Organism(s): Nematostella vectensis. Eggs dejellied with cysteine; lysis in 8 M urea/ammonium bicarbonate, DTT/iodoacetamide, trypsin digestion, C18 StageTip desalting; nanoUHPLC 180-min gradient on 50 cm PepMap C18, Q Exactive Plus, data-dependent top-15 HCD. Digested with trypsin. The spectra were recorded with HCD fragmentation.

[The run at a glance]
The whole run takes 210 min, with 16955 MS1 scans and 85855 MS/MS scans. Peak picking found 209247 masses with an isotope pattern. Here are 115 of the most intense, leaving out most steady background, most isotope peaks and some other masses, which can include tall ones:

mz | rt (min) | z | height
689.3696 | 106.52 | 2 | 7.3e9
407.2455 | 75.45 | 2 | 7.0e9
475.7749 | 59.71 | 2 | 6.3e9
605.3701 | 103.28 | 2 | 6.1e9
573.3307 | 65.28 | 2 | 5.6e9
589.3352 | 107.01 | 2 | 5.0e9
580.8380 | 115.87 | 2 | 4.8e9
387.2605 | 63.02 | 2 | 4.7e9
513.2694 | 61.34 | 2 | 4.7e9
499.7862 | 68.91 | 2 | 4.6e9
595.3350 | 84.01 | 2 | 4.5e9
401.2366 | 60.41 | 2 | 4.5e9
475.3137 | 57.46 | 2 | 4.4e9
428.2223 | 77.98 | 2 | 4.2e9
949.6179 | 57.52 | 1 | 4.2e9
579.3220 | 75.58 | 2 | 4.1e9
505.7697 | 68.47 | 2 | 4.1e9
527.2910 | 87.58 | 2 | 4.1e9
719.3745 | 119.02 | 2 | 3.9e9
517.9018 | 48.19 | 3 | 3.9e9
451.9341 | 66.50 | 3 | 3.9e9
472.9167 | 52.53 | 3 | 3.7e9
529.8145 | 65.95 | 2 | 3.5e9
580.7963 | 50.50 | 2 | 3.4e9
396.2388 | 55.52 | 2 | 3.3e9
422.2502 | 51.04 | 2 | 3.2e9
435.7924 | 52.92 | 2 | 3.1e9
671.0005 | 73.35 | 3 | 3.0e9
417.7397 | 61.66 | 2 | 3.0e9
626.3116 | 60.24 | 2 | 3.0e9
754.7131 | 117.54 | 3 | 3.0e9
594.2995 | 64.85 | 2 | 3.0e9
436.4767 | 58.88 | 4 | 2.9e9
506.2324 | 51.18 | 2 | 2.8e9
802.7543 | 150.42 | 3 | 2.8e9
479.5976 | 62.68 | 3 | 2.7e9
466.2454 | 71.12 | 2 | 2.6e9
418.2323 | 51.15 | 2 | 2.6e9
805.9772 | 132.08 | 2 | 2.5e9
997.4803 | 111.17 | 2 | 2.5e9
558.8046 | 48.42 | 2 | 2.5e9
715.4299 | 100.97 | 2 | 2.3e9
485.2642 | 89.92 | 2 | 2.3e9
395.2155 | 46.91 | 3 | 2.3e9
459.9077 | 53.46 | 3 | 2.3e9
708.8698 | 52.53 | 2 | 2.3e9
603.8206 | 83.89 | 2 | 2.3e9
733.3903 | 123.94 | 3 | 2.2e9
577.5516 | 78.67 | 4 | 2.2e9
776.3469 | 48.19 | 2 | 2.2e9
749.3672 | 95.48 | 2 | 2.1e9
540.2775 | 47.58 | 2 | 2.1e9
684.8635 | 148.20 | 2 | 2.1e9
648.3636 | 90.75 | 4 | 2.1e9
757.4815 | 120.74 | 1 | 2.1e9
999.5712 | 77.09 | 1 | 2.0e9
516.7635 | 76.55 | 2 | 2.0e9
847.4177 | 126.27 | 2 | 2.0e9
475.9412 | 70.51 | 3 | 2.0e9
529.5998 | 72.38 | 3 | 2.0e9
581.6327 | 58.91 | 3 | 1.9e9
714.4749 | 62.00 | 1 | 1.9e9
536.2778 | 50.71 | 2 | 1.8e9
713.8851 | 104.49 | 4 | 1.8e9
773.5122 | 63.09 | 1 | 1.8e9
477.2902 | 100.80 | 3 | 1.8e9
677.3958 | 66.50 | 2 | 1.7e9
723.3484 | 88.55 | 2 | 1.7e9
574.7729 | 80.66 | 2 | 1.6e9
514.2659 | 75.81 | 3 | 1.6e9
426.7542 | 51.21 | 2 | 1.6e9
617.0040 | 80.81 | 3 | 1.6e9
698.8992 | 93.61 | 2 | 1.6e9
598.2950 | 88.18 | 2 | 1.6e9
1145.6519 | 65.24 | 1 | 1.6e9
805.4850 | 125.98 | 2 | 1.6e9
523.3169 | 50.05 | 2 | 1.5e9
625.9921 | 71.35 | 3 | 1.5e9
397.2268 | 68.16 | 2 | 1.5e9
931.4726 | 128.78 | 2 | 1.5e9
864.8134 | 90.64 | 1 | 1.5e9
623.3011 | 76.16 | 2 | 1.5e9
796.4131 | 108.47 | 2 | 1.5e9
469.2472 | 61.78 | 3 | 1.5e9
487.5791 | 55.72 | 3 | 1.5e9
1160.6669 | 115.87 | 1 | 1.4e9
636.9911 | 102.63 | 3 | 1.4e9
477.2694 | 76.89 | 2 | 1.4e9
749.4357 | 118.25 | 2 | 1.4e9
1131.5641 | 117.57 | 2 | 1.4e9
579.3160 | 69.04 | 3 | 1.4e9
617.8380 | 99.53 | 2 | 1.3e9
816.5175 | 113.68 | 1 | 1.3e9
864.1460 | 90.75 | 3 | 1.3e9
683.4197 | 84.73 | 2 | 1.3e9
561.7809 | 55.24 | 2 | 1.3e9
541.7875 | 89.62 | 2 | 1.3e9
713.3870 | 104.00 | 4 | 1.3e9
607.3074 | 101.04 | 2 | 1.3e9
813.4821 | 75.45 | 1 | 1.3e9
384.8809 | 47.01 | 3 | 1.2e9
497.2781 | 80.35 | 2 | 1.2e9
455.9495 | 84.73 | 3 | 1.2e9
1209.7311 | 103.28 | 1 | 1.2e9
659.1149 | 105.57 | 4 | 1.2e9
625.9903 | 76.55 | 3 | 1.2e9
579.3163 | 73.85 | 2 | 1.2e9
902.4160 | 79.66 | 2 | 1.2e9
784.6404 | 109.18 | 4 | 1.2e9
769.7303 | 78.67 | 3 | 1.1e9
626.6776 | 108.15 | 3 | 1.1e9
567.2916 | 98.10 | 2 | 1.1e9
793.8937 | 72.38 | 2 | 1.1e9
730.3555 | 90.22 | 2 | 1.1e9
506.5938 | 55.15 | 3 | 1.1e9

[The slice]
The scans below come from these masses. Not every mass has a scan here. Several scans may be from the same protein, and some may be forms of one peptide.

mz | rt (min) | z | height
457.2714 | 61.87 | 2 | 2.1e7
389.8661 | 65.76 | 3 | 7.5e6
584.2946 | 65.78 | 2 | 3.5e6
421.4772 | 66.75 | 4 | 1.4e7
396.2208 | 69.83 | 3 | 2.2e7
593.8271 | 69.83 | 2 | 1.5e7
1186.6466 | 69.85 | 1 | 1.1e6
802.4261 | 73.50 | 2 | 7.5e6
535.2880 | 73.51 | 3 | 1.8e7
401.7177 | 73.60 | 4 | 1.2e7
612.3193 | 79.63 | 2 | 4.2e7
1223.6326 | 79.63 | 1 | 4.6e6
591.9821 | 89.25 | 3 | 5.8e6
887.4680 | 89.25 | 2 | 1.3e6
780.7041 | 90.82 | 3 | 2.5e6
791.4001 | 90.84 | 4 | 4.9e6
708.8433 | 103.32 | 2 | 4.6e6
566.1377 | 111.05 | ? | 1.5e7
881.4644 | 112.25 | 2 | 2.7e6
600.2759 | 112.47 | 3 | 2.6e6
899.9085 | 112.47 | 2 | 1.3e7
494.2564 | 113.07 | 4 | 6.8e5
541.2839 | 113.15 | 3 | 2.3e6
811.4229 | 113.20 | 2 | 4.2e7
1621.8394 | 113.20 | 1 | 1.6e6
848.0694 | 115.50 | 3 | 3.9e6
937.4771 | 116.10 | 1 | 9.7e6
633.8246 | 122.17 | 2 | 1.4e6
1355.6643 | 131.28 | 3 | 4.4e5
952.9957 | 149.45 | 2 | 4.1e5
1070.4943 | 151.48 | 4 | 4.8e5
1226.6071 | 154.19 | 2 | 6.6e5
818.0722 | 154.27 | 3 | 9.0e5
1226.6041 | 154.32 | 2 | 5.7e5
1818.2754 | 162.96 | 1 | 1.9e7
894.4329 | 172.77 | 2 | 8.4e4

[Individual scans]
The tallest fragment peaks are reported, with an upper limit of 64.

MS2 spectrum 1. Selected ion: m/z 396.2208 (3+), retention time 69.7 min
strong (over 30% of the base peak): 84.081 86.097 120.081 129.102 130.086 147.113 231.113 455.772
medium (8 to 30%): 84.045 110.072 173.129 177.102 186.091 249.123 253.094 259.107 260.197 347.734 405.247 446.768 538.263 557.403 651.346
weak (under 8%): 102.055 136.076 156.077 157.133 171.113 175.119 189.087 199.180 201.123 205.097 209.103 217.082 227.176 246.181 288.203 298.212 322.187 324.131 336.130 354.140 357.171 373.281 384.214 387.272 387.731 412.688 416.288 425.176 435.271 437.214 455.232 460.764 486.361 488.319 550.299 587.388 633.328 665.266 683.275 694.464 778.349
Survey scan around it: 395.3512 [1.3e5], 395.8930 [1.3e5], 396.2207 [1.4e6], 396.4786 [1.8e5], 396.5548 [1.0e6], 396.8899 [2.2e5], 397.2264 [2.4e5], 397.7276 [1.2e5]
Leading candidate: EFTDHALILK
Certainty: confident, 99%
Peak annotations:
- y1, 147.113
- y2, 260.197
- y3, 373.281
- y4, 486.361
- y5, 557.403
- y6, 694.464
- y6++, 347.734
- y7++, 405.247
- y8++, 455.772
- y1-H2O, 129.102
- y1-NH3, 130.086
- y8-H2O++, 446.768
- b2-H2O, 259.107
- b6-H2O, 683.275
- a1, 102.055
- a2, 249.123
- internal TD-CO, 189.087
- internal LI-CO, 199.180
- internal HA, 209.103
- internal TD, 217.082
- internal LI, 227.176
- internal DH, 253.094
- internal ALI, 298.212
- internal HAL, 322.187
- internal DHA, 324.131
- internal TDH-H2O, 336.130
- internal TDH, 354.140
- internal TDHA, 425.176
- internal HALI, 435.271
- internal DHAL, 437.214
- imm E-H2O, 84.045
- imm K-NH3, 84.081
- imm L/I, 86.097
- imm H, 110.072
- imm F, 120.081

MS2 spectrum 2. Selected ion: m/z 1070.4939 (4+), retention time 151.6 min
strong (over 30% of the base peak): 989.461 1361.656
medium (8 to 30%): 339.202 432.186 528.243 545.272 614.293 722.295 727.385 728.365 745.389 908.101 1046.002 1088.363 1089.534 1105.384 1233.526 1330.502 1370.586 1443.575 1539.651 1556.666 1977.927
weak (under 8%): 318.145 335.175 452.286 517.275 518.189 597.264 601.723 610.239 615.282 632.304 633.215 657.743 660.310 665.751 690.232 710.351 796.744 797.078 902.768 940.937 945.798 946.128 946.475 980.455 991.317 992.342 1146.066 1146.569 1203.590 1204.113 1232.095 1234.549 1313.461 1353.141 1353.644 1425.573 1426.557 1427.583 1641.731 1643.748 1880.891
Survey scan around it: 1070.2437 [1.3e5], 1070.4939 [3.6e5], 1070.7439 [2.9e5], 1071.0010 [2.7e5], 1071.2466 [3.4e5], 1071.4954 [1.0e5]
Leading candidate: WSDEDGWDNPQIIPYGNLSLPPAASALHYGLEC[Carbamidomethyl]FEGMK picked at isotope +1
Certainty: likely, 80%
Competing matches: WSDEDGWDNPQIIPYGN[Deamidated]LSLPPAASALHYGLEC[Carbamidomethyl]FEGMK (unlikely, 5%)
Peak annotations for the leading candidate:
- y3, 335.175
- y10, 1233.526
- y11, 1370.586
- y14, 1641.731
- y17, 1880.891
- y17++, 940.937
- y18, 1977.927
- y18++, 989.461
- y19++, 1046.002
- y20++, 1089.534
- y21++, 1146.066
- y25++, 1361.656
- y25+++, 908.101
- y26+++, 945.798
- b4, 518.189
- b5, 633.215
- b6, 690.232
- b9, 1105.384
- b11, 1330.502
- b12, 1443.575
- b13, 1556.666
- y3-NH3, 318.145
- y18-H2O++, 980.455
- y25-NH3++, 1353.141
- b9-NH3, 1088.363
- b11-NH3, 1313.461
- b12-H2O, 1425.573
- b12-NH3, 1426.557
- b13-NH3, 1539.651
- internal PQI, 339.202
- internal PYGN, 432.186
- internal PQII, 452.286
- internal PYGNL, 545.272
- internal PYGNLS, 632.304
- y26+++ M+1, 946.128
- y21++ M+1, 1146.569
- y25-NH3++ M+1, 1353.644

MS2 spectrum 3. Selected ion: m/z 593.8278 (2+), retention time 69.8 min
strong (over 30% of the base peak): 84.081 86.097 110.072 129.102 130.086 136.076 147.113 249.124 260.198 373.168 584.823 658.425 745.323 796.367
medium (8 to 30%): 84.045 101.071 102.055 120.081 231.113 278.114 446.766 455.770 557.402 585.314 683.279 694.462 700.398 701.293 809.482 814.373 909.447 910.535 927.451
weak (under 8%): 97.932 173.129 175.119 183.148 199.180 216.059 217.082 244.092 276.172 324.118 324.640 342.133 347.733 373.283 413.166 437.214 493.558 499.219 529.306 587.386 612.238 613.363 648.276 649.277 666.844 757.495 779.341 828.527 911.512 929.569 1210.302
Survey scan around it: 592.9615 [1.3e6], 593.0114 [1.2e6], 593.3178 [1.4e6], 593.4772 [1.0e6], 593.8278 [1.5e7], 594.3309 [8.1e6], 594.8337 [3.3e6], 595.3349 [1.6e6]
Same neutral mass as scan 1, in a different charge state and at about the same time. Shared peaks include scan 1's y1, y2, y3, y5, y6, y6++ and y8++.
Leading candidate: EFTDHALILK
Certainty: confident, 99%
Peak annotations:
- y1, 147.113
- y2, 260.198
- y3, 373.283
- y5, 557.402
- y6, 694.462
- y6++, 347.733
- y7, 809.482
- y8, 910.535
- y8++, 455.770
- y9++, 529.306
- b6, 701.293
- b7, 814.373
- b8, 927.451
- y1-H2O, 129.102
- y1-NH3, 130.086
- y8-H2O++, 446.766
- b5-H2O, 612.238
- b6-H2O, 683.279
- b7-H2O, 796.367
- b8-H2O, 909.447
- a1, 102.055
- a2, 249.124
- p-H2O++, 584.823
- p-NH3++, 585.314
- internal TD, 217.082
- internal DHAL, 437.214
- imm E-H2O, 84.045
- imm K-NH3, 84.081
- imm L/I, 86.097
- imm H, 110.072
- imm F, 120.081
Probable co-eluting peptide: EETAVATVVIR (2+), giving y1 175.119, y5 587.386, y6 658.425, y7 757.495, y8 828.527

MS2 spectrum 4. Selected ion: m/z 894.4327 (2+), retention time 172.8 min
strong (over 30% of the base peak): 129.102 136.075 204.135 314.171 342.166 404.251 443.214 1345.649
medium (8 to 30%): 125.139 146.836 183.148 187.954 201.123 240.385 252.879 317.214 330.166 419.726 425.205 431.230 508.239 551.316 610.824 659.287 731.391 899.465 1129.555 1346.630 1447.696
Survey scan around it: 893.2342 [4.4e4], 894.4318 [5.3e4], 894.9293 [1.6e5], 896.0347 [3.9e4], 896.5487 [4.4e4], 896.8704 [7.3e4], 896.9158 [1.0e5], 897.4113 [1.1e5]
Leading candidate: [Acetyl]-ADITTDMVNSFFSLGK
Certainty: confident, 99%
Peak annotations:
- y2, 204.135
- y3, 317.214
- y4, 404.251
- y5, 551.316
- y8, 899.465
- y12, 1345.649
- b3, 342.166
- b4, 443.214
- b6, 659.287
- y1-H2O, 129.102
- b4-H2O, 425.205
- a3, 314.171
- internal SL, 201.123
- internal DIT, 330.166

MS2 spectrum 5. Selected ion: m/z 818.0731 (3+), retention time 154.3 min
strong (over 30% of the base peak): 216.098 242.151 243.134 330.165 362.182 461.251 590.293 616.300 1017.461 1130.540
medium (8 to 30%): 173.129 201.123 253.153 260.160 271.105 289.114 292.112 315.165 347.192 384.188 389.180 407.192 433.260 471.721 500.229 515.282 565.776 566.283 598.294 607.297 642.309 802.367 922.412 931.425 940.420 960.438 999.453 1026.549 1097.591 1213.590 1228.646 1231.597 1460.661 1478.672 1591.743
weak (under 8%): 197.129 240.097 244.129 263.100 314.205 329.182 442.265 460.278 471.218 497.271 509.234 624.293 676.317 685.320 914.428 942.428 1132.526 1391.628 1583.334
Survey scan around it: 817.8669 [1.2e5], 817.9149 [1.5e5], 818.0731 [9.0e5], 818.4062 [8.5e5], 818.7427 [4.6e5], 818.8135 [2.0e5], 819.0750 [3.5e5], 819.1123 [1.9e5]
Leading candidate: [Gln->pyro-Glu]-QLHVEPDGTGLTC[Carbamidomethyl]SLSNSILSQL
Certainty: confident, 99%
Peak annotations:
- y2, 260.160
- y3, 347.192
- y4, 460.278
- b3, 362.182
- b4, 461.251
- b5, 590.293
- b7, 802.367
- b9, 960.438
- b10, 1017.461
- b10++, 509.234
- b11, 1130.540
- b11++, 565.776
- b12, 1231.597
- b12++, 616.300
- b13, 1391.628
- b14, 1478.672
- b15, 1591.743
- b18++, 940.420
- y2-H2O, 242.151
- y2-NH3, 243.134
- y3-H2O, 329.182
- y3-NH3, 330.165
- y4-H2O, 442.265
- b9-H2O, 942.428
- b9-H2O++, 471.721
- b10-H2O, 999.453
- b10-H2O++, 500.229
- b12-H2O, 1213.590
- b12-H2O++, 607.297
- b14-H2O, 1460.661
- b18-H2O++, 931.425
- a2, 197.129
- internal SL-CO, 173.129
- internal SL, 201.123
- internal SQ, 216.098
- internal SNS-H2O, 271.105
- internal SNS, 289.114
- internal SIL, 314.205
- internal LSN, 315.165
- b11++ M+1, 566.283

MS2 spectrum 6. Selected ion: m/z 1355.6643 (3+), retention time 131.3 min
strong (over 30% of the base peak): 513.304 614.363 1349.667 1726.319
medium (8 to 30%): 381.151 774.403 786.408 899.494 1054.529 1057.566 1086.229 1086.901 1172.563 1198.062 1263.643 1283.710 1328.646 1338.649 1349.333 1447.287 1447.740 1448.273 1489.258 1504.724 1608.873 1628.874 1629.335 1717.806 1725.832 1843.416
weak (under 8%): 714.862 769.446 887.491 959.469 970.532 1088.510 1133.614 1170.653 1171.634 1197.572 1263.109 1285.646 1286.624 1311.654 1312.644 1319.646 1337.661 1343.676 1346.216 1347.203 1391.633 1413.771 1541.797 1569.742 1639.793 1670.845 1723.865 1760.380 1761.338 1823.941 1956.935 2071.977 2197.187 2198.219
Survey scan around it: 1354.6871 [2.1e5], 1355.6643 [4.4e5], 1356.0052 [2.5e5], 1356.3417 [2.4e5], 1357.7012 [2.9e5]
Leading candidate: HAGDTHQLVEGLVAINHSIDN[Deamidated]GDEEELLSALGDPAASIR
Certainty: likely, 70%
Competing matches: HAGDTHQLVEGLVAIN[Deamidated]HSIDNGDEEELLSALGDPAASIR (unlikely, 15%)
Peak annotations for the leading candidate:
- y6, 614.363
- y8, 786.408
- y9, 899.494
- y10, 970.532
- y11, 1057.566
- y12, 1170.653
- y13, 1283.710
- y16, 1670.845
- y29++, 1489.258
- y33++, 1723.865
- b4, 381.151
- b9, 959.469
- b10, 1088.510
- b14++, 714.862
- b15, 1541.797
- b20++, 1054.529
- b23++, 1198.062
- b26++, 1391.633
- b28++, 1504.724
- b33++, 1726.319
- b33-NH3++, 1717.806
- p-H2O+++, 1349.667

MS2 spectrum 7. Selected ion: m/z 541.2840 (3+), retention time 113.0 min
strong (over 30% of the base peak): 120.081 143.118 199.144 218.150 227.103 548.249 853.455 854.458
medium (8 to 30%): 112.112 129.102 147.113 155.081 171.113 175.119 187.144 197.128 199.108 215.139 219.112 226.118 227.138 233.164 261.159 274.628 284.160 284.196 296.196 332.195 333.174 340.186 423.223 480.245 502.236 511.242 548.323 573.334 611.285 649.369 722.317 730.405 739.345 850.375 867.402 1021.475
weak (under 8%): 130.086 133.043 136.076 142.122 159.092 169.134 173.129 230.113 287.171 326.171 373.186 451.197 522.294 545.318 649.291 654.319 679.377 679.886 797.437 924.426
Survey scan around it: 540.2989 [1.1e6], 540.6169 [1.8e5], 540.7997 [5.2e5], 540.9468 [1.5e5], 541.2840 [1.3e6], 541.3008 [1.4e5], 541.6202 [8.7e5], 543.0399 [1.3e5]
Leading candidate: GILFAVPGAFTPGC[Carbamidomethyl]SK
Certainty: confident, 99%
Peak annotations:
- y1, 147.113
- y4, 451.197
- y5, 548.249
- y5++, 274.628
- y6, 649.291
- y8, 867.402
- y9, 924.426
- y10, 1021.475
- y10++, 511.242
- b2, 171.113
- b3, 284.196
- y1-H2O, 129.102
- y1-NH3, 130.086
- y8-NH3, 850.375
- y10-H2O++, 502.236
- a2, 143.118
- internal PGA, 226.118
- internal LFA, 332.195
- internal PGAF, 373.186
- imm F, 120.081
- imm C(cam), 133.043

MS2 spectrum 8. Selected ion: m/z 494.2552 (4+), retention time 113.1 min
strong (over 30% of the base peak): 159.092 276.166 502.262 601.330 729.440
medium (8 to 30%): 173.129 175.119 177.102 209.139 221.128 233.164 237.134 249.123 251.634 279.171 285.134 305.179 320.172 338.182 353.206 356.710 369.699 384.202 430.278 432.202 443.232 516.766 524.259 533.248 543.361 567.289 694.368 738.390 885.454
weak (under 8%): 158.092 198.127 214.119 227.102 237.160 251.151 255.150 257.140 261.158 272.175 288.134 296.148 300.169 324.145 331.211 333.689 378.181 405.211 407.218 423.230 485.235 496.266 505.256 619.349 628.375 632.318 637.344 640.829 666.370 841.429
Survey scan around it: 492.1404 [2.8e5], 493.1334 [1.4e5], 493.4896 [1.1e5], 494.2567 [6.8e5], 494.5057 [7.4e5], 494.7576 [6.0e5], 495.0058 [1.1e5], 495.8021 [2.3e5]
Leading candidate: SLHWLGFTFFHVPETR
Certainty: confident, 99%
Peak annotations:
- y1, 175.119
- y2, 276.166
- y3, 405.211
- y4, 502.262
- y4++, 251.634
- y5, 601.330
- y6, 738.390
- y6++, 369.699
- y7, 885.454
- y7++, 443.232
- y8++, 516.766
- y9++, 567.289
- y10++, 640.829
- b3, 338.182
- b4, 524.259
- b5, 637.344
- b6, 694.368
- b7, 841.429
- y1-NH3, 158.092
- y4-NH3, 485.235
- y10-NH3++, 632.318
- b3-H2O, 320.172
- a2, 173.129
- a4, 496.266
- a6, 666.370
- internal HV-CO, 209.139
- internal FT-CO, 221.128
- internal PE, 227.102
- internal HV, 237.134
- internal FT, 249.123
- internal LH, 251.151
- internal FH-CO, 257.140
- internal WL-CO, 272.175
- internal FH, 285.134
- internal HW-CO, 296.148
- internal WL, 300.169
- internal HW, 324.145
- internal FHV, 384.202
- internal FFH, 432.202
- internal TFFH, 533.248
- imm W, 159.092

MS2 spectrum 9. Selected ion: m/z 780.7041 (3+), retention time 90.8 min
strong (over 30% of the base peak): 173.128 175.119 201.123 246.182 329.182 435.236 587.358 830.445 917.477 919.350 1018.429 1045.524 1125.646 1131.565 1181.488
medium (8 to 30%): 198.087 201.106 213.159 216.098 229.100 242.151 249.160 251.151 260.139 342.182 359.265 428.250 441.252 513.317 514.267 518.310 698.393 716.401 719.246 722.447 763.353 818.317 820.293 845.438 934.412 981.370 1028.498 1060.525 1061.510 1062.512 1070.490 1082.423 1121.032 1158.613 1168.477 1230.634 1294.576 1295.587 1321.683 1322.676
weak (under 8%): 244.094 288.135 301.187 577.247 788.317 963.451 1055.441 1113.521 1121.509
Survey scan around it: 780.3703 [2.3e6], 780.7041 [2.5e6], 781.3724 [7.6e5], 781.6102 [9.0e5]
Leading candidate: VTGDYDHMVYLQSNEPMIVK picked at isotope +1
Certainty: probable, 90%
Peak annotations:
- y2, 246.182
- y3, 359.265
- y5, 587.358
- y6, 716.401
- y7, 830.445
- y8, 917.477
- y9, 1045.524
- y10, 1158.613
- y11, 1321.683
- b2, 201.123
- b7, 788.317
- b8, 919.350
- b9, 1018.429
- b10, 1181.488
- b11, 1294.576
- y6-H2O, 698.393
- y9-NH3, 1028.498
- y9-H2O++, 514.267
- a2, 173.128
- internal QS-H2O, 198.087
- internal PM-CO, 201.106
- internal IV, 213.159
- internal QS, 216.098
- internal PM, 229.100
- internal LQ, 242.151
- internal NE, 244.094
- internal LQS, 329.182
- internal PMI, 342.182
- internal PMIV, 441.252
- b11 M+1, 1295.587
- y11 M+1, 1322.676

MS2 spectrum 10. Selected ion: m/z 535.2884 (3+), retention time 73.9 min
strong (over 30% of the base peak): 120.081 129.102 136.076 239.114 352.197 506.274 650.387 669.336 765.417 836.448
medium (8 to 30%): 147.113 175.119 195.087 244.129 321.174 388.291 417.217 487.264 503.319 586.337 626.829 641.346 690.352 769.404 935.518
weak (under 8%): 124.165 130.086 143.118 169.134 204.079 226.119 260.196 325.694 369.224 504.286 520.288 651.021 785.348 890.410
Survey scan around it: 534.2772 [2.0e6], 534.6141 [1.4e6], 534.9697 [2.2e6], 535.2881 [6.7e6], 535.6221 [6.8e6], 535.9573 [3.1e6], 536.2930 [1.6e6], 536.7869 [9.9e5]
Leading candidate: THLPGYVADFDKIK
Certainty: confident, 99%
Peak annotations:
- y1, 147.113
- y2, 260.196
- y3, 388.291
- y4, 503.319
- y5, 650.387
- y5++, 325.694
- y6, 765.417
- y7, 836.448
- y8, 935.518
- y11++, 626.829
- b2, 239.114
- b3, 352.197
- b5, 506.274
- b6, 669.336
- y1-H2O, 129.102
- y1-NH3, 130.086
- internal DK, 244.129
- imm F, 120.081
- imm Y, 136.076

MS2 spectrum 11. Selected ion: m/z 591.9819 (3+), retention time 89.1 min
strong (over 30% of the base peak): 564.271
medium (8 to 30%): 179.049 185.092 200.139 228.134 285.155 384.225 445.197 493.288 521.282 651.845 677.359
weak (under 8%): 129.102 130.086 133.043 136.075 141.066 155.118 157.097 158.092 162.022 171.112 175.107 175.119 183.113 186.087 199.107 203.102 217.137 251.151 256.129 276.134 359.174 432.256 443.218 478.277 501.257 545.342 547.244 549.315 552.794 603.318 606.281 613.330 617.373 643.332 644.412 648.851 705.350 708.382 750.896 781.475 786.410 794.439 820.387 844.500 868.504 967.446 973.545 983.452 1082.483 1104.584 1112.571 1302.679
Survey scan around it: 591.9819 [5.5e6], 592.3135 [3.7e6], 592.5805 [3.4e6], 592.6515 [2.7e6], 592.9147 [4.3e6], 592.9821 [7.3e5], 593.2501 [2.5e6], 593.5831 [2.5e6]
Leading candidate: NIMIPTMENLNVTKR
Certainty: confident, 99%
Peak annotations:
- y1, 175.119
- y5, 617.373
- y7, 844.500
- y8, 973.545
- y9, 1104.584
- y9++, 552.794
- y10++, 603.318
- y11, 1302.679
- y11++, 651.845
- y12++, 708.382
- b2, 228.134
- b3, 359.174
- y1-NH3, 158.092
- y11-NH3++, 643.332
- a2, 200.139

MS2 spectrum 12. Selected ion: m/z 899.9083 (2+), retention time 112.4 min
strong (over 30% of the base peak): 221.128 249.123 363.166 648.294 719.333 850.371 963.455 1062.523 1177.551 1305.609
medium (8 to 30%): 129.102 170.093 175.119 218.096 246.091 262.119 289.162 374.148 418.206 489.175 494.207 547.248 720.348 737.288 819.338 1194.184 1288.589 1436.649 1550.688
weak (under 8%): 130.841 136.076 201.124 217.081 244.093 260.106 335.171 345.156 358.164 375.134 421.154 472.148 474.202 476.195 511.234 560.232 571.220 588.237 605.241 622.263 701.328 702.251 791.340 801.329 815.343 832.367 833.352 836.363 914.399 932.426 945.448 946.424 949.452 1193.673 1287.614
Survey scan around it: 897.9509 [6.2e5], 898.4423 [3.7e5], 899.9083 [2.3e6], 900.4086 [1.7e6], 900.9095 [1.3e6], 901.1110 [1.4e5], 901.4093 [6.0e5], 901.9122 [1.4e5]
Leading candidate: TFNMQDVLMATEENR
Certainty: confident, 99%
Peak annotations:
- y1, 175.119
- y2, 289.162
- y3, 418.206
- y4, 547.248
- y5, 648.294
- y6, 719.333
- y7, 850.371
- y8, 963.455
- y9, 1062.523
- y10, 1177.551
- y11, 1305.609
- y12, 1436.649
- y13, 1550.688
- b2, 249.123
- b3, 363.166
- b4, 494.207
- b5, 622.263
- b6, 737.288
- b7, 836.363
- b8, 949.452
- y7-H2O, 832.367
- y7-NH3, 833.352
- y8-H2O, 945.448
- y8-NH3, 946.424
- y11-NH3, 1288.589
- b3-H2O, 345.156
- b4-H2O, 476.195
- b5-NH3, 605.241
- b7-NH3, 819.338
- b8-NH3, 932.426
- a2, 221.128
- a3, 335.171
- internal NM-CO, 218.096
- internal QD, 244.093
- internal NM, 246.091
- internal MQ, 260.106
- internal FN, 262.119
- internal NMQ, 374.148
- internal MQD, 375.134
- internal MQDV, 474.202
- internal NMQD, 489.175

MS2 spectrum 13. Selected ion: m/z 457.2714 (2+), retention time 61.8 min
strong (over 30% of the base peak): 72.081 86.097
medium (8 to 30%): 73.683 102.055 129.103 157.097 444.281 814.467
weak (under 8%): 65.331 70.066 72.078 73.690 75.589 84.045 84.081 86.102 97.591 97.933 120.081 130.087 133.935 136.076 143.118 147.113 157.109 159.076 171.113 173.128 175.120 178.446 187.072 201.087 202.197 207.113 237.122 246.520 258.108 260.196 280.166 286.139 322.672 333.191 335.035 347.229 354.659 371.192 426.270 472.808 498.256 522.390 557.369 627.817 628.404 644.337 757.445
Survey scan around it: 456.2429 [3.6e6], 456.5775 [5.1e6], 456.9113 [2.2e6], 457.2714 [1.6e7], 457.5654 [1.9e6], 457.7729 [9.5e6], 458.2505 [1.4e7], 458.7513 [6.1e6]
Leading candidate: VGEALPSIK
Certainty: confident, 99%
Peak annotations:
- y1, 147.113
- y2, 260.196
- y3, 347.229
- y4, 444.281
- y5, 557.369
- y6, 628.404
- y7, 757.445
- y8, 814.467
- b2, 157.097
- b3, 286.139
- y1-NH3, 130.087
- y4-H2O, 426.270
- a2, 129.103
- internal GE-CO, 159.076
- internal GE, 187.072
- internal EA, 201.087
- internal GEA, 258.108
- internal GEAL, 371.192
- imm P, 70.066
- imm V, 72.081
- imm E-H2O, 84.045
- imm K-NH3, 84.081
- imm L/I, 86.097
- imm E, 102.055

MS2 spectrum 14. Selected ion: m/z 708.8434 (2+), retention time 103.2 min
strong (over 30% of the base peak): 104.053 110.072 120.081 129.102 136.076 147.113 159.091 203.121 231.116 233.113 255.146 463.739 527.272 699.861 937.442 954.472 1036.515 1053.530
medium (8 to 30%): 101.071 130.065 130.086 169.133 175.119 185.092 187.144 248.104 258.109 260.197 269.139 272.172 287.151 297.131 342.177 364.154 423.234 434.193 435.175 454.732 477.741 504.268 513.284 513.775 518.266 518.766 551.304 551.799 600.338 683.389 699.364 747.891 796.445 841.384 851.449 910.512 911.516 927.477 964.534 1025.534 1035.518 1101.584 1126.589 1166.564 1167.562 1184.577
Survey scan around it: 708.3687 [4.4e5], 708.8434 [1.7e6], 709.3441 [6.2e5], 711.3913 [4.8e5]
Leading candidate: QEGPKDWIVMVD
Certainty: probable, 90%
Peak annotations:
- y2, 233.113
- y3, 364.154
- b2, 258.109
- b7, 841.384
- b8, 954.472
- b8++, 477.741
- b9, 1053.530
- b9++, 527.272
- b10, 1184.577
- b8-NH3, 937.442
- b9-H2O, 1035.518
- b9-NH3, 1036.515
- b9-H2O++, 518.266
- b10-H2O, 1166.564
- b10-NH3, 1167.562
- a1, 101.071
- imm M, 104.053
- imm W, 159.091

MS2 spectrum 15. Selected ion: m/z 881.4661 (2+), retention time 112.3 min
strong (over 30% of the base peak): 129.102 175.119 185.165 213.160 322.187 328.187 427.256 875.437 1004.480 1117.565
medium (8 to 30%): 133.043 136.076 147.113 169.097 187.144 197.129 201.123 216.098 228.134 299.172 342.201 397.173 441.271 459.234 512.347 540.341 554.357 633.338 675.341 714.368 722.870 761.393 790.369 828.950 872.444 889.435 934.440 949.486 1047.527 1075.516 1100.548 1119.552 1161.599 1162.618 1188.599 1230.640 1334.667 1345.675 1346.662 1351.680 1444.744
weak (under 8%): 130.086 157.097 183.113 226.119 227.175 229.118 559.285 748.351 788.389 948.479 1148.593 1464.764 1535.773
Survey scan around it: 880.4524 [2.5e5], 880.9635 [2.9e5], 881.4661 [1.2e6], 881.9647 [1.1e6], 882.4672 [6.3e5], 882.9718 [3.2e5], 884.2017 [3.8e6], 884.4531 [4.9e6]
Leading candidate: VLSQSSLLDVIESDEK
Certainty: likely, 65%
Peak annotations:
- y1, 147.113
- y8, 934.440
- y9, 1047.527
- y12, 1334.667
- b2, 213.160
- y1-H2O, 129.102
- y1-NH3, 130.086
- a2, 185.165
- internal LDV, 328.187
- internal LLD, 342.201
- internal LLDV, 441.271

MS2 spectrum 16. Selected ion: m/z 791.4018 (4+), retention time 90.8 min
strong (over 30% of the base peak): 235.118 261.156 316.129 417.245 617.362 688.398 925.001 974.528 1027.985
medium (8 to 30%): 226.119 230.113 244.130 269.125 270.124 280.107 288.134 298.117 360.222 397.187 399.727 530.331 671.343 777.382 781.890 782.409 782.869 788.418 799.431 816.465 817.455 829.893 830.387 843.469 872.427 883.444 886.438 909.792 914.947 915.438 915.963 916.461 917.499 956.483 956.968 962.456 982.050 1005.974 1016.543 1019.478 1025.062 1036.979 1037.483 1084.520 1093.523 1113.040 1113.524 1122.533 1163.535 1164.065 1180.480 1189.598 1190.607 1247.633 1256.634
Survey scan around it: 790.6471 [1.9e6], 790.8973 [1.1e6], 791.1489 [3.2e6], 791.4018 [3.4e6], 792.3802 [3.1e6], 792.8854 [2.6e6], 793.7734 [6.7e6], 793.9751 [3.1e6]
Leading candidate: EWVPHSNTC[Carbamidomethyl]SLYIRPTMIGTQASLGVNK picked at isotope +3
Certainty: confident, 98%
Peak annotations:
- y2, 261.156
- y3, 360.222
- y4, 417.245
- y5, 530.331
- y6, 617.362
- y7, 688.398
- y8, 816.465
- y9, 917.499
- y10, 974.528
- y16++, 843.469
- y17++, 925.001
- y19++, 1025.062
- y24+++, 883.444
- b2, 316.129
- b14++, 872.427
- b17++, 1036.979
- b18++, 1093.523
- y2-NH3, 244.130
- y8-NH3, 799.431
- y8-H2O++, 399.727
- y19-NH3++, 1016.543
- y23-NH3++, 1247.633
- b2-H2O, 298.117
- b3-H2O, 397.187
- b10-H2O, 1180.480
- b16-H2O++, 962.456
- b17-H2O++, 1027.985
- b18-H2O++, 1084.520
- b19-H2O++, 1113.040
- b19-NH3++, 1113.524
- b20-NH3++, 1164.065
- a2, 288.134
- internal TQ, 230.113
- internal PH, 235.118
- b17++ M+1, 1037.483

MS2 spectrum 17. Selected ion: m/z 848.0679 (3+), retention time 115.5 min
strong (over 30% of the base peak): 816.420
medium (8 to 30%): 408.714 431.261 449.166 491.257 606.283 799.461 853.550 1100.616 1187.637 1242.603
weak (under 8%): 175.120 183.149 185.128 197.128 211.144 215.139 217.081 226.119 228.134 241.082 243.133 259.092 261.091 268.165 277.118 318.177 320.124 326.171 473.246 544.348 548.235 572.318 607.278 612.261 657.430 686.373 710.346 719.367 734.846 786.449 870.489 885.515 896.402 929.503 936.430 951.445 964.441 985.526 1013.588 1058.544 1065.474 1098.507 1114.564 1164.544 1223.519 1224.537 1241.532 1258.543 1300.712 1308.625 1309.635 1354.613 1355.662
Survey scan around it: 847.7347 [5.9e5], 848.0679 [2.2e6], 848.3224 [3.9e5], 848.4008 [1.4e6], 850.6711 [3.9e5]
Leading candidate: none found

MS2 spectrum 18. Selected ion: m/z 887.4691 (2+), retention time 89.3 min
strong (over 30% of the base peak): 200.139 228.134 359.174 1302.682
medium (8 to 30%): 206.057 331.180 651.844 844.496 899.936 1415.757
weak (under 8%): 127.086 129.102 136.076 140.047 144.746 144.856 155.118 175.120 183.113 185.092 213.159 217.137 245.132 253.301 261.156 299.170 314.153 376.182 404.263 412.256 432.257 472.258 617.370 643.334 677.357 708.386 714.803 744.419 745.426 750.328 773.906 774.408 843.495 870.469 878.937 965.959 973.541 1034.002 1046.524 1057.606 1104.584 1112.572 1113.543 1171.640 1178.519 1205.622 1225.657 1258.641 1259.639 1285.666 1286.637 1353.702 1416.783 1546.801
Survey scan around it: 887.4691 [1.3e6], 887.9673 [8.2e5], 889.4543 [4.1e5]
Same neutral mass as scan 11, in a different charge state and at about the same time. Recurring here: that scan's y1, y5, y7, y8, y9, y11, y11++ and y12++.
Leading candidate: NIMIPTMENLNVTKR
Certainty: confident, 99%
Peak annotations:
- y1, 175.120
- y3, 404.263
- y5, 617.370
- y7, 844.496
- y8, 973.541
- y9, 1104.584
- y10, 1205.622
- y11, 1302.682
- y11++, 651.844
- y12, 1415.757
- y12++, 708.386
- y13, 1546.801
- y13++, 773.906
- b2, 228.134
- b3, 359.174
- b4, 472.258
- y11-NH3, 1285.666
- y11-NH3++, 643.334
- a2, 200.139
- a3, 331.180
- internal IM-CO, 217.137
- internal IM, 245.132
- y13++ M+1, 774.408

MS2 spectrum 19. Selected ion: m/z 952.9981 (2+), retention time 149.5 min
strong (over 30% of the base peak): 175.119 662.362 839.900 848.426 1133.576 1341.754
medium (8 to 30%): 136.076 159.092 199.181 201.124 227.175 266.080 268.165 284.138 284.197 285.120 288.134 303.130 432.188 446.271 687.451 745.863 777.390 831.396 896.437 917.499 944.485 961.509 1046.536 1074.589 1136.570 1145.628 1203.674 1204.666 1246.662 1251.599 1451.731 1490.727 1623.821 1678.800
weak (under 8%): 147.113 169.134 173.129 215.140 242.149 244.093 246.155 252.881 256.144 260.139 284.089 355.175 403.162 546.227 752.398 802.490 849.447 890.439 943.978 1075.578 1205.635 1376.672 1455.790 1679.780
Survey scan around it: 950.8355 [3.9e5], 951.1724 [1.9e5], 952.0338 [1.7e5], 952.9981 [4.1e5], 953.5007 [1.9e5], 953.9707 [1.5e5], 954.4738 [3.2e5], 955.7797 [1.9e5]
Leading candidate: [Carbamyl]-TGTFNPVALLADPQYVR
Certainty: probable, 85%
Peak annotations:
- y1, 175.119
- y5, 662.362
- y6, 777.390
- y7, 848.426
- y8, 961.509
- y9, 1074.589
- y10, 1145.628
- y12, 1341.754
- y13, 1455.790
- b3, 303.130
- b8, 831.396
- b9, 944.485
- b3-H2O, 285.120
- b4-H2O, 432.188
- b5-H2O, 546.227
- internal LL-CO, 199.181
- internal LL, 227.175
- internal PVA, 268.165
- internal VAL, 284.197
- imm Y, 136.076

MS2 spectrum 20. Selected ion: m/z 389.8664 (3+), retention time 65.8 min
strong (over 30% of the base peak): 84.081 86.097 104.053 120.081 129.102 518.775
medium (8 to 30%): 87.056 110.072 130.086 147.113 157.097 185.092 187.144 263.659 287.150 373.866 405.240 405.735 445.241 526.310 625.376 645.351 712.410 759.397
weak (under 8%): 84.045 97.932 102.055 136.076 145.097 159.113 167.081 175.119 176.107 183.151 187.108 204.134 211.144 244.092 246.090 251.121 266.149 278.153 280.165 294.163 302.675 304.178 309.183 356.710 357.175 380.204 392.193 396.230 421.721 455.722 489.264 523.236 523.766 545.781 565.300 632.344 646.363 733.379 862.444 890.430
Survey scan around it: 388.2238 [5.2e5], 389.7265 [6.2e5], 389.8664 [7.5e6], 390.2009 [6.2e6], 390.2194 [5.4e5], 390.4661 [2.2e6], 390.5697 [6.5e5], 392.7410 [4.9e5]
Leading candidate: MFRPLMNMK
Certainty: confident, 99%
Peak annotations:
- y1, 147.113
- y2, 278.153
- y3, 392.193
- y4, 523.236
- y6, 733.379
- y7++, 445.241
- y8++, 518.775
- b5, 645.351
- b7, 890.430
- y1-H2O, 129.102
- y1-NH3, 130.086
- a2, 251.121
- a7, 862.444
- internal PL-CO, 183.151
- internal PL, 211.144
- internal MN, 246.090
- internal FR, 304.178
- imm K-NH3, 84.081
- imm L/I, 86.097
- imm N, 87.056
- imm M, 104.053
- imm F, 120.081

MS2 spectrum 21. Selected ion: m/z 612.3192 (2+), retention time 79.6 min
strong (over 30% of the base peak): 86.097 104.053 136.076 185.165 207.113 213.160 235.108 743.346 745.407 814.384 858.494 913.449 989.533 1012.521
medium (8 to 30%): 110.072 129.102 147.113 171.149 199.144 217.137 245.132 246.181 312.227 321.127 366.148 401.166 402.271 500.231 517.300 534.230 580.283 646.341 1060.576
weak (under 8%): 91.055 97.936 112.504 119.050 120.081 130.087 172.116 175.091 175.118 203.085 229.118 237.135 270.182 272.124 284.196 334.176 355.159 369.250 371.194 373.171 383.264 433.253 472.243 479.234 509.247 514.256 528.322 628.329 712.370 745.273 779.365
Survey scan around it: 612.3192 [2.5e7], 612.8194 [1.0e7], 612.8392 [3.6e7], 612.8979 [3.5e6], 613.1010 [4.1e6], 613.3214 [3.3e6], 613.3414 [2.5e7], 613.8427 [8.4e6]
Leading candidate: YAMLVEDGVVK
Certainty: confident, 99%
Peak annotations:
- y1, 147.113
- y2, 246.181
- y4, 402.271
- y5, 517.300
- y6, 646.341
- y7, 745.407
- y8, 858.494
- y9, 989.533
- y10, 1060.576
- b2, 235.108
- b3, 366.148
- b4, 479.234
- y1-H2O, 129.102
- y1-NH3, 130.087
- y6-H2O, 628.329
- a2, 207.113
- internal VV-CO, 171.149
- internal AM-CO, 175.091
- internal VV, 199.144
- internal AM, 203.085
- internal ML-CO, 217.137
- internal VE, 229.118
- internal ML, 245.132
- internal DGV, 272.124
- internal DGVV, 371.194
- internal VEDG, 401.166
- imm L/I, 86.097
- imm M, 104.053
- imm Y, 136.076
Probable co-eluting peptide: VIVVAYANYGR (2+), giving y1 175.118, b2 213.160, b3 312.227, y4 509.247, y5 580.283, y6 743.346, y7 814.384, y8 913.449, y9 1012.521

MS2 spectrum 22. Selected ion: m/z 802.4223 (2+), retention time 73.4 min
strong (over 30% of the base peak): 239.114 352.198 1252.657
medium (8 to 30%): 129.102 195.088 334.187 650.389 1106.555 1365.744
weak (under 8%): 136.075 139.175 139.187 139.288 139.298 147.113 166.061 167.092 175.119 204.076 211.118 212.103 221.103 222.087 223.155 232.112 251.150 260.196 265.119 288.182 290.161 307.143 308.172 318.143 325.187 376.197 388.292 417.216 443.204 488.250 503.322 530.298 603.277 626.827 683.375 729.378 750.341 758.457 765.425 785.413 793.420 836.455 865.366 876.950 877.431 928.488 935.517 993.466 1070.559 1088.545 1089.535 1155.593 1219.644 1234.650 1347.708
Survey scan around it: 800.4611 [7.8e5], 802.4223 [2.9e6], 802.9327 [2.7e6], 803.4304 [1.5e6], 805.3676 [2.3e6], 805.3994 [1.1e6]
Same neutral mass as scan 10, in a different charge state and at about the same time. Shared peaks include that scan's y2, y3, y4, y5, y6, y7, y8 and y11++.
Leading candidate: THLPGYVADFDKIK
Certainty: probable, 90%
Peak annotations:
- y1, 147.113
- y2, 260.196
- y3, 388.292
- y4, 503.322
- y5, 650.389
- y6, 765.425
- y7, 836.455
- y8, 935.517
- y10, 1155.593
- y11, 1252.657
- y11++, 626.827
- y12, 1365.744
- y12++, 683.375
- b2, 239.114
- b3, 352.198
- b13++, 729.378
- y1-H2O, 129.102
- y11-H2O, 1234.650
- b2-H2O, 221.103
- b3-H2O, 334.187
- a2, 211.118
- p-H2O++, 793.420
- internal HL-CO, 223.155
- internal HL, 251.150
- internal PGY, 318.143
- internal PGYV, 417.216
- internal PGYVA, 488.250
- internal PGYVAD, 603.277
- imm Y, 136.075

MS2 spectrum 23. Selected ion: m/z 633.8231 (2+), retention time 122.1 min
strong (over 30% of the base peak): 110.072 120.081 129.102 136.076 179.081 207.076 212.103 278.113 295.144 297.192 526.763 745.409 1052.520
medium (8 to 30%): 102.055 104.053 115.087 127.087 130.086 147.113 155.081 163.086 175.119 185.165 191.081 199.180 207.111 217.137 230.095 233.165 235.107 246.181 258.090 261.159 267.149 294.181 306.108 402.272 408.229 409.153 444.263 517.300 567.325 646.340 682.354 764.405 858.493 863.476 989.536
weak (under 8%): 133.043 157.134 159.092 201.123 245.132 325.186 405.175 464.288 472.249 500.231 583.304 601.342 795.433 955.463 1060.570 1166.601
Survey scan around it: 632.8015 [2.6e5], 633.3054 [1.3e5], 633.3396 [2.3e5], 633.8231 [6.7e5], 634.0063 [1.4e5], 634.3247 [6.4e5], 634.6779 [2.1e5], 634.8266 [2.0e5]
Compared with scan 21, the neutral mass is about 43.01 Da heavier. Recurring here: that scan's y2, y4, y5, y6, y7, y8, y9 and y10. Moved by the same mass: scan 21's b2 to 278.113, b3 to 409.153.
Leading candidate: [Carbamyl]-YAMLVEDGVVK
Certainty: probable, 90%
Peak annotations:
- y1, 147.113
- y2, 246.181
- y4, 402.272
- y5, 517.300
- y6, 646.340
- y7, 745.409
- y8, 858.493
- y9, 989.536
- y10, 1060.570
- b1, 207.076
- b2, 278.113
- b3, 409.153
- y1-H2O, 129.102
- y1-NH3, 130.086
- a1, 179.081
- imm E, 102.055
- imm M, 104.053
- imm Y, 136.076

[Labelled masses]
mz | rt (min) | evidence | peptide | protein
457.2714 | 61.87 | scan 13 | VGEALPSIK | Peroxiredoxin-5 (A7SG98)
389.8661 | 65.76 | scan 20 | MFRPLMNMK | v1g246094
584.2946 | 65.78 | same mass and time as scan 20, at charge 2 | MFRPLMNMK | v1g246094
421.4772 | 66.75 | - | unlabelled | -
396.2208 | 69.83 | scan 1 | EFTDHALILK | v1g246094
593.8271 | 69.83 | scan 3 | EFTDHALILK | v1g246094
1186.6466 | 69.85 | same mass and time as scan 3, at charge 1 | EFTDHALILK | v1g246094
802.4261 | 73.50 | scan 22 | THLPGYVADFDKIK | Peroxiredoxin-5 (A7SG98)
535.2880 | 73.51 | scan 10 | THLPGYVADFDKIK | Peroxiredoxin-5 (A7SG98)
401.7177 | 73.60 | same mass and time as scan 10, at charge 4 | THLPGYVADFDKIK | Peroxiredoxin-5 (A7SG98)
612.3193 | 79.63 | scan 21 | YAMLVEDGVVK | Peroxiredoxin-5 (A7SG98)
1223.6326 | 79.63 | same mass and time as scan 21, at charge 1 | YAMLVEDGVVK | Peroxiredoxin-5 (A7SG98)
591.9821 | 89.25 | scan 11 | NIMIPTMENLNVTKR | v1g246094
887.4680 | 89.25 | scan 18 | NIMIPTMENLNVTKR | v1g246094
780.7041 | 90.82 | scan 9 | VTGDYDHMVYLQSNEPMIVK picked at isotope +1 | Uncharacterized protein (A7SXE4)
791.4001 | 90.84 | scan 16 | EWVPHSNTC[Carbamidomethyl]SLYIRPTMIGTQASLGVNK picked at isotope +3 | v1g246094
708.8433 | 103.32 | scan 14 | QEGPKDWIVMVD | v1g246094
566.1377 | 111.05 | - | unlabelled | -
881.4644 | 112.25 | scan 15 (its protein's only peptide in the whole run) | VLSQSSLLDVIESDEK (uncertain) | Sphingomyelin phosphodiesterase 4 (A7SAI1), if the peptide is right (rests on one peptide)
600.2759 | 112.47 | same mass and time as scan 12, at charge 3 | TFNMQDVLMATEENR | v1g246094
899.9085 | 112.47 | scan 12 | TFNMQDVLMATEENR | v1g246094
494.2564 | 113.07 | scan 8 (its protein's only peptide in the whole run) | SLHWLGFTFFHVPETR | Radial spoke head protein 9 homolog (A7T8C0) (rests on one peptide)
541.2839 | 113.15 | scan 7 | GILFAVPGAFTPGC[Carbamidomethyl]SK | Peroxiredoxin-5 (A7SG98)
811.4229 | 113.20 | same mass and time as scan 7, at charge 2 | GILFAVPGAFTPGC[Carbamidomethyl]SK | Peroxiredoxin-5 (A7SG98)
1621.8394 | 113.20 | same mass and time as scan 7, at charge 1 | GILFAVPGAFTPGC[Carbamidomethyl]SK | Peroxiredoxin-5 (A7SG98)
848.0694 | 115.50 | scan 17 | unlabelled | -
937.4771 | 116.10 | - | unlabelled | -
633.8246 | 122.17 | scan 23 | [Carbamyl]-YAMLVEDGVVK | Peroxiredoxin-5 (A7SG98)
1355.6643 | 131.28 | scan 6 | HAGDTHQLVEGLVAINHSIDN[Deamidated]GDEEELLSALGDPAASIR (site uncertain) | Uncharacterized protein (A7SXE4)
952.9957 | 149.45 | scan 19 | [Carbamyl]-TGTFNPVALLADPQYVR | v1g246094
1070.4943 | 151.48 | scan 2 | WSDEDGWDNPQIIPYGNLSLPPAASALHYGLEC[Carbamidomethyl]FEGMK picked at isotope +1 (uncertain) | v1g246094
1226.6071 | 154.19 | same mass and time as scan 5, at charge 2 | [Gln->pyro-Glu]-QLHVEPDGTGLTC[Carbamidomethyl]SLSNSILSQL | Peroxiredoxin-5 (A7SG98)
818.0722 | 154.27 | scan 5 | [Gln->pyro-Glu]-QLHVEPDGTGLTC[Carbamidomethyl]SLSNSILSQL | Peroxiredoxin-5 (A7SG98)
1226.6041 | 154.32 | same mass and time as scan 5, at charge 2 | [Gln->pyro-Glu]-QLHVEPDGTGLTC[Carbamidomethyl]SLSNSILSQL | Peroxiredoxin-5 (A7SG98)
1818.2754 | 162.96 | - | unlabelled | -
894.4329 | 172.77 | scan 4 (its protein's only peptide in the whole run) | [Acetyl]-ADITTDMVNSFFSLGK | RNA helicase (A7RWZ4) (rests on one peptide)

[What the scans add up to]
- Scans 1, 2, 3, 11, 12, 14, 16, 18, 19 and 20: 8 peptides of Branched-chain-amino-acid aminotransferase (v1g246094, A7SLW1). These scans cover residues 70-117, 128-136, 168-195, 214-230, 328-342, 367-381 and 394-405 of its 405 residues.
- Scans 5, 7, 10, 13, 21, 22 and 23: 5 peptides of Peroxiredoxin-5 (NEMVEDRAFT_v1g211830, A7SG98). These scans cover residues 5-13, 34-63 and 126-159 of its 159 residues.
- Scans 6 and 9: 2 peptides of Uncharacterized protein (NEMVEDRAFT_v1g370, A7SXE4). These scans cover residues 78-116 and 196-215 of its 397 residues.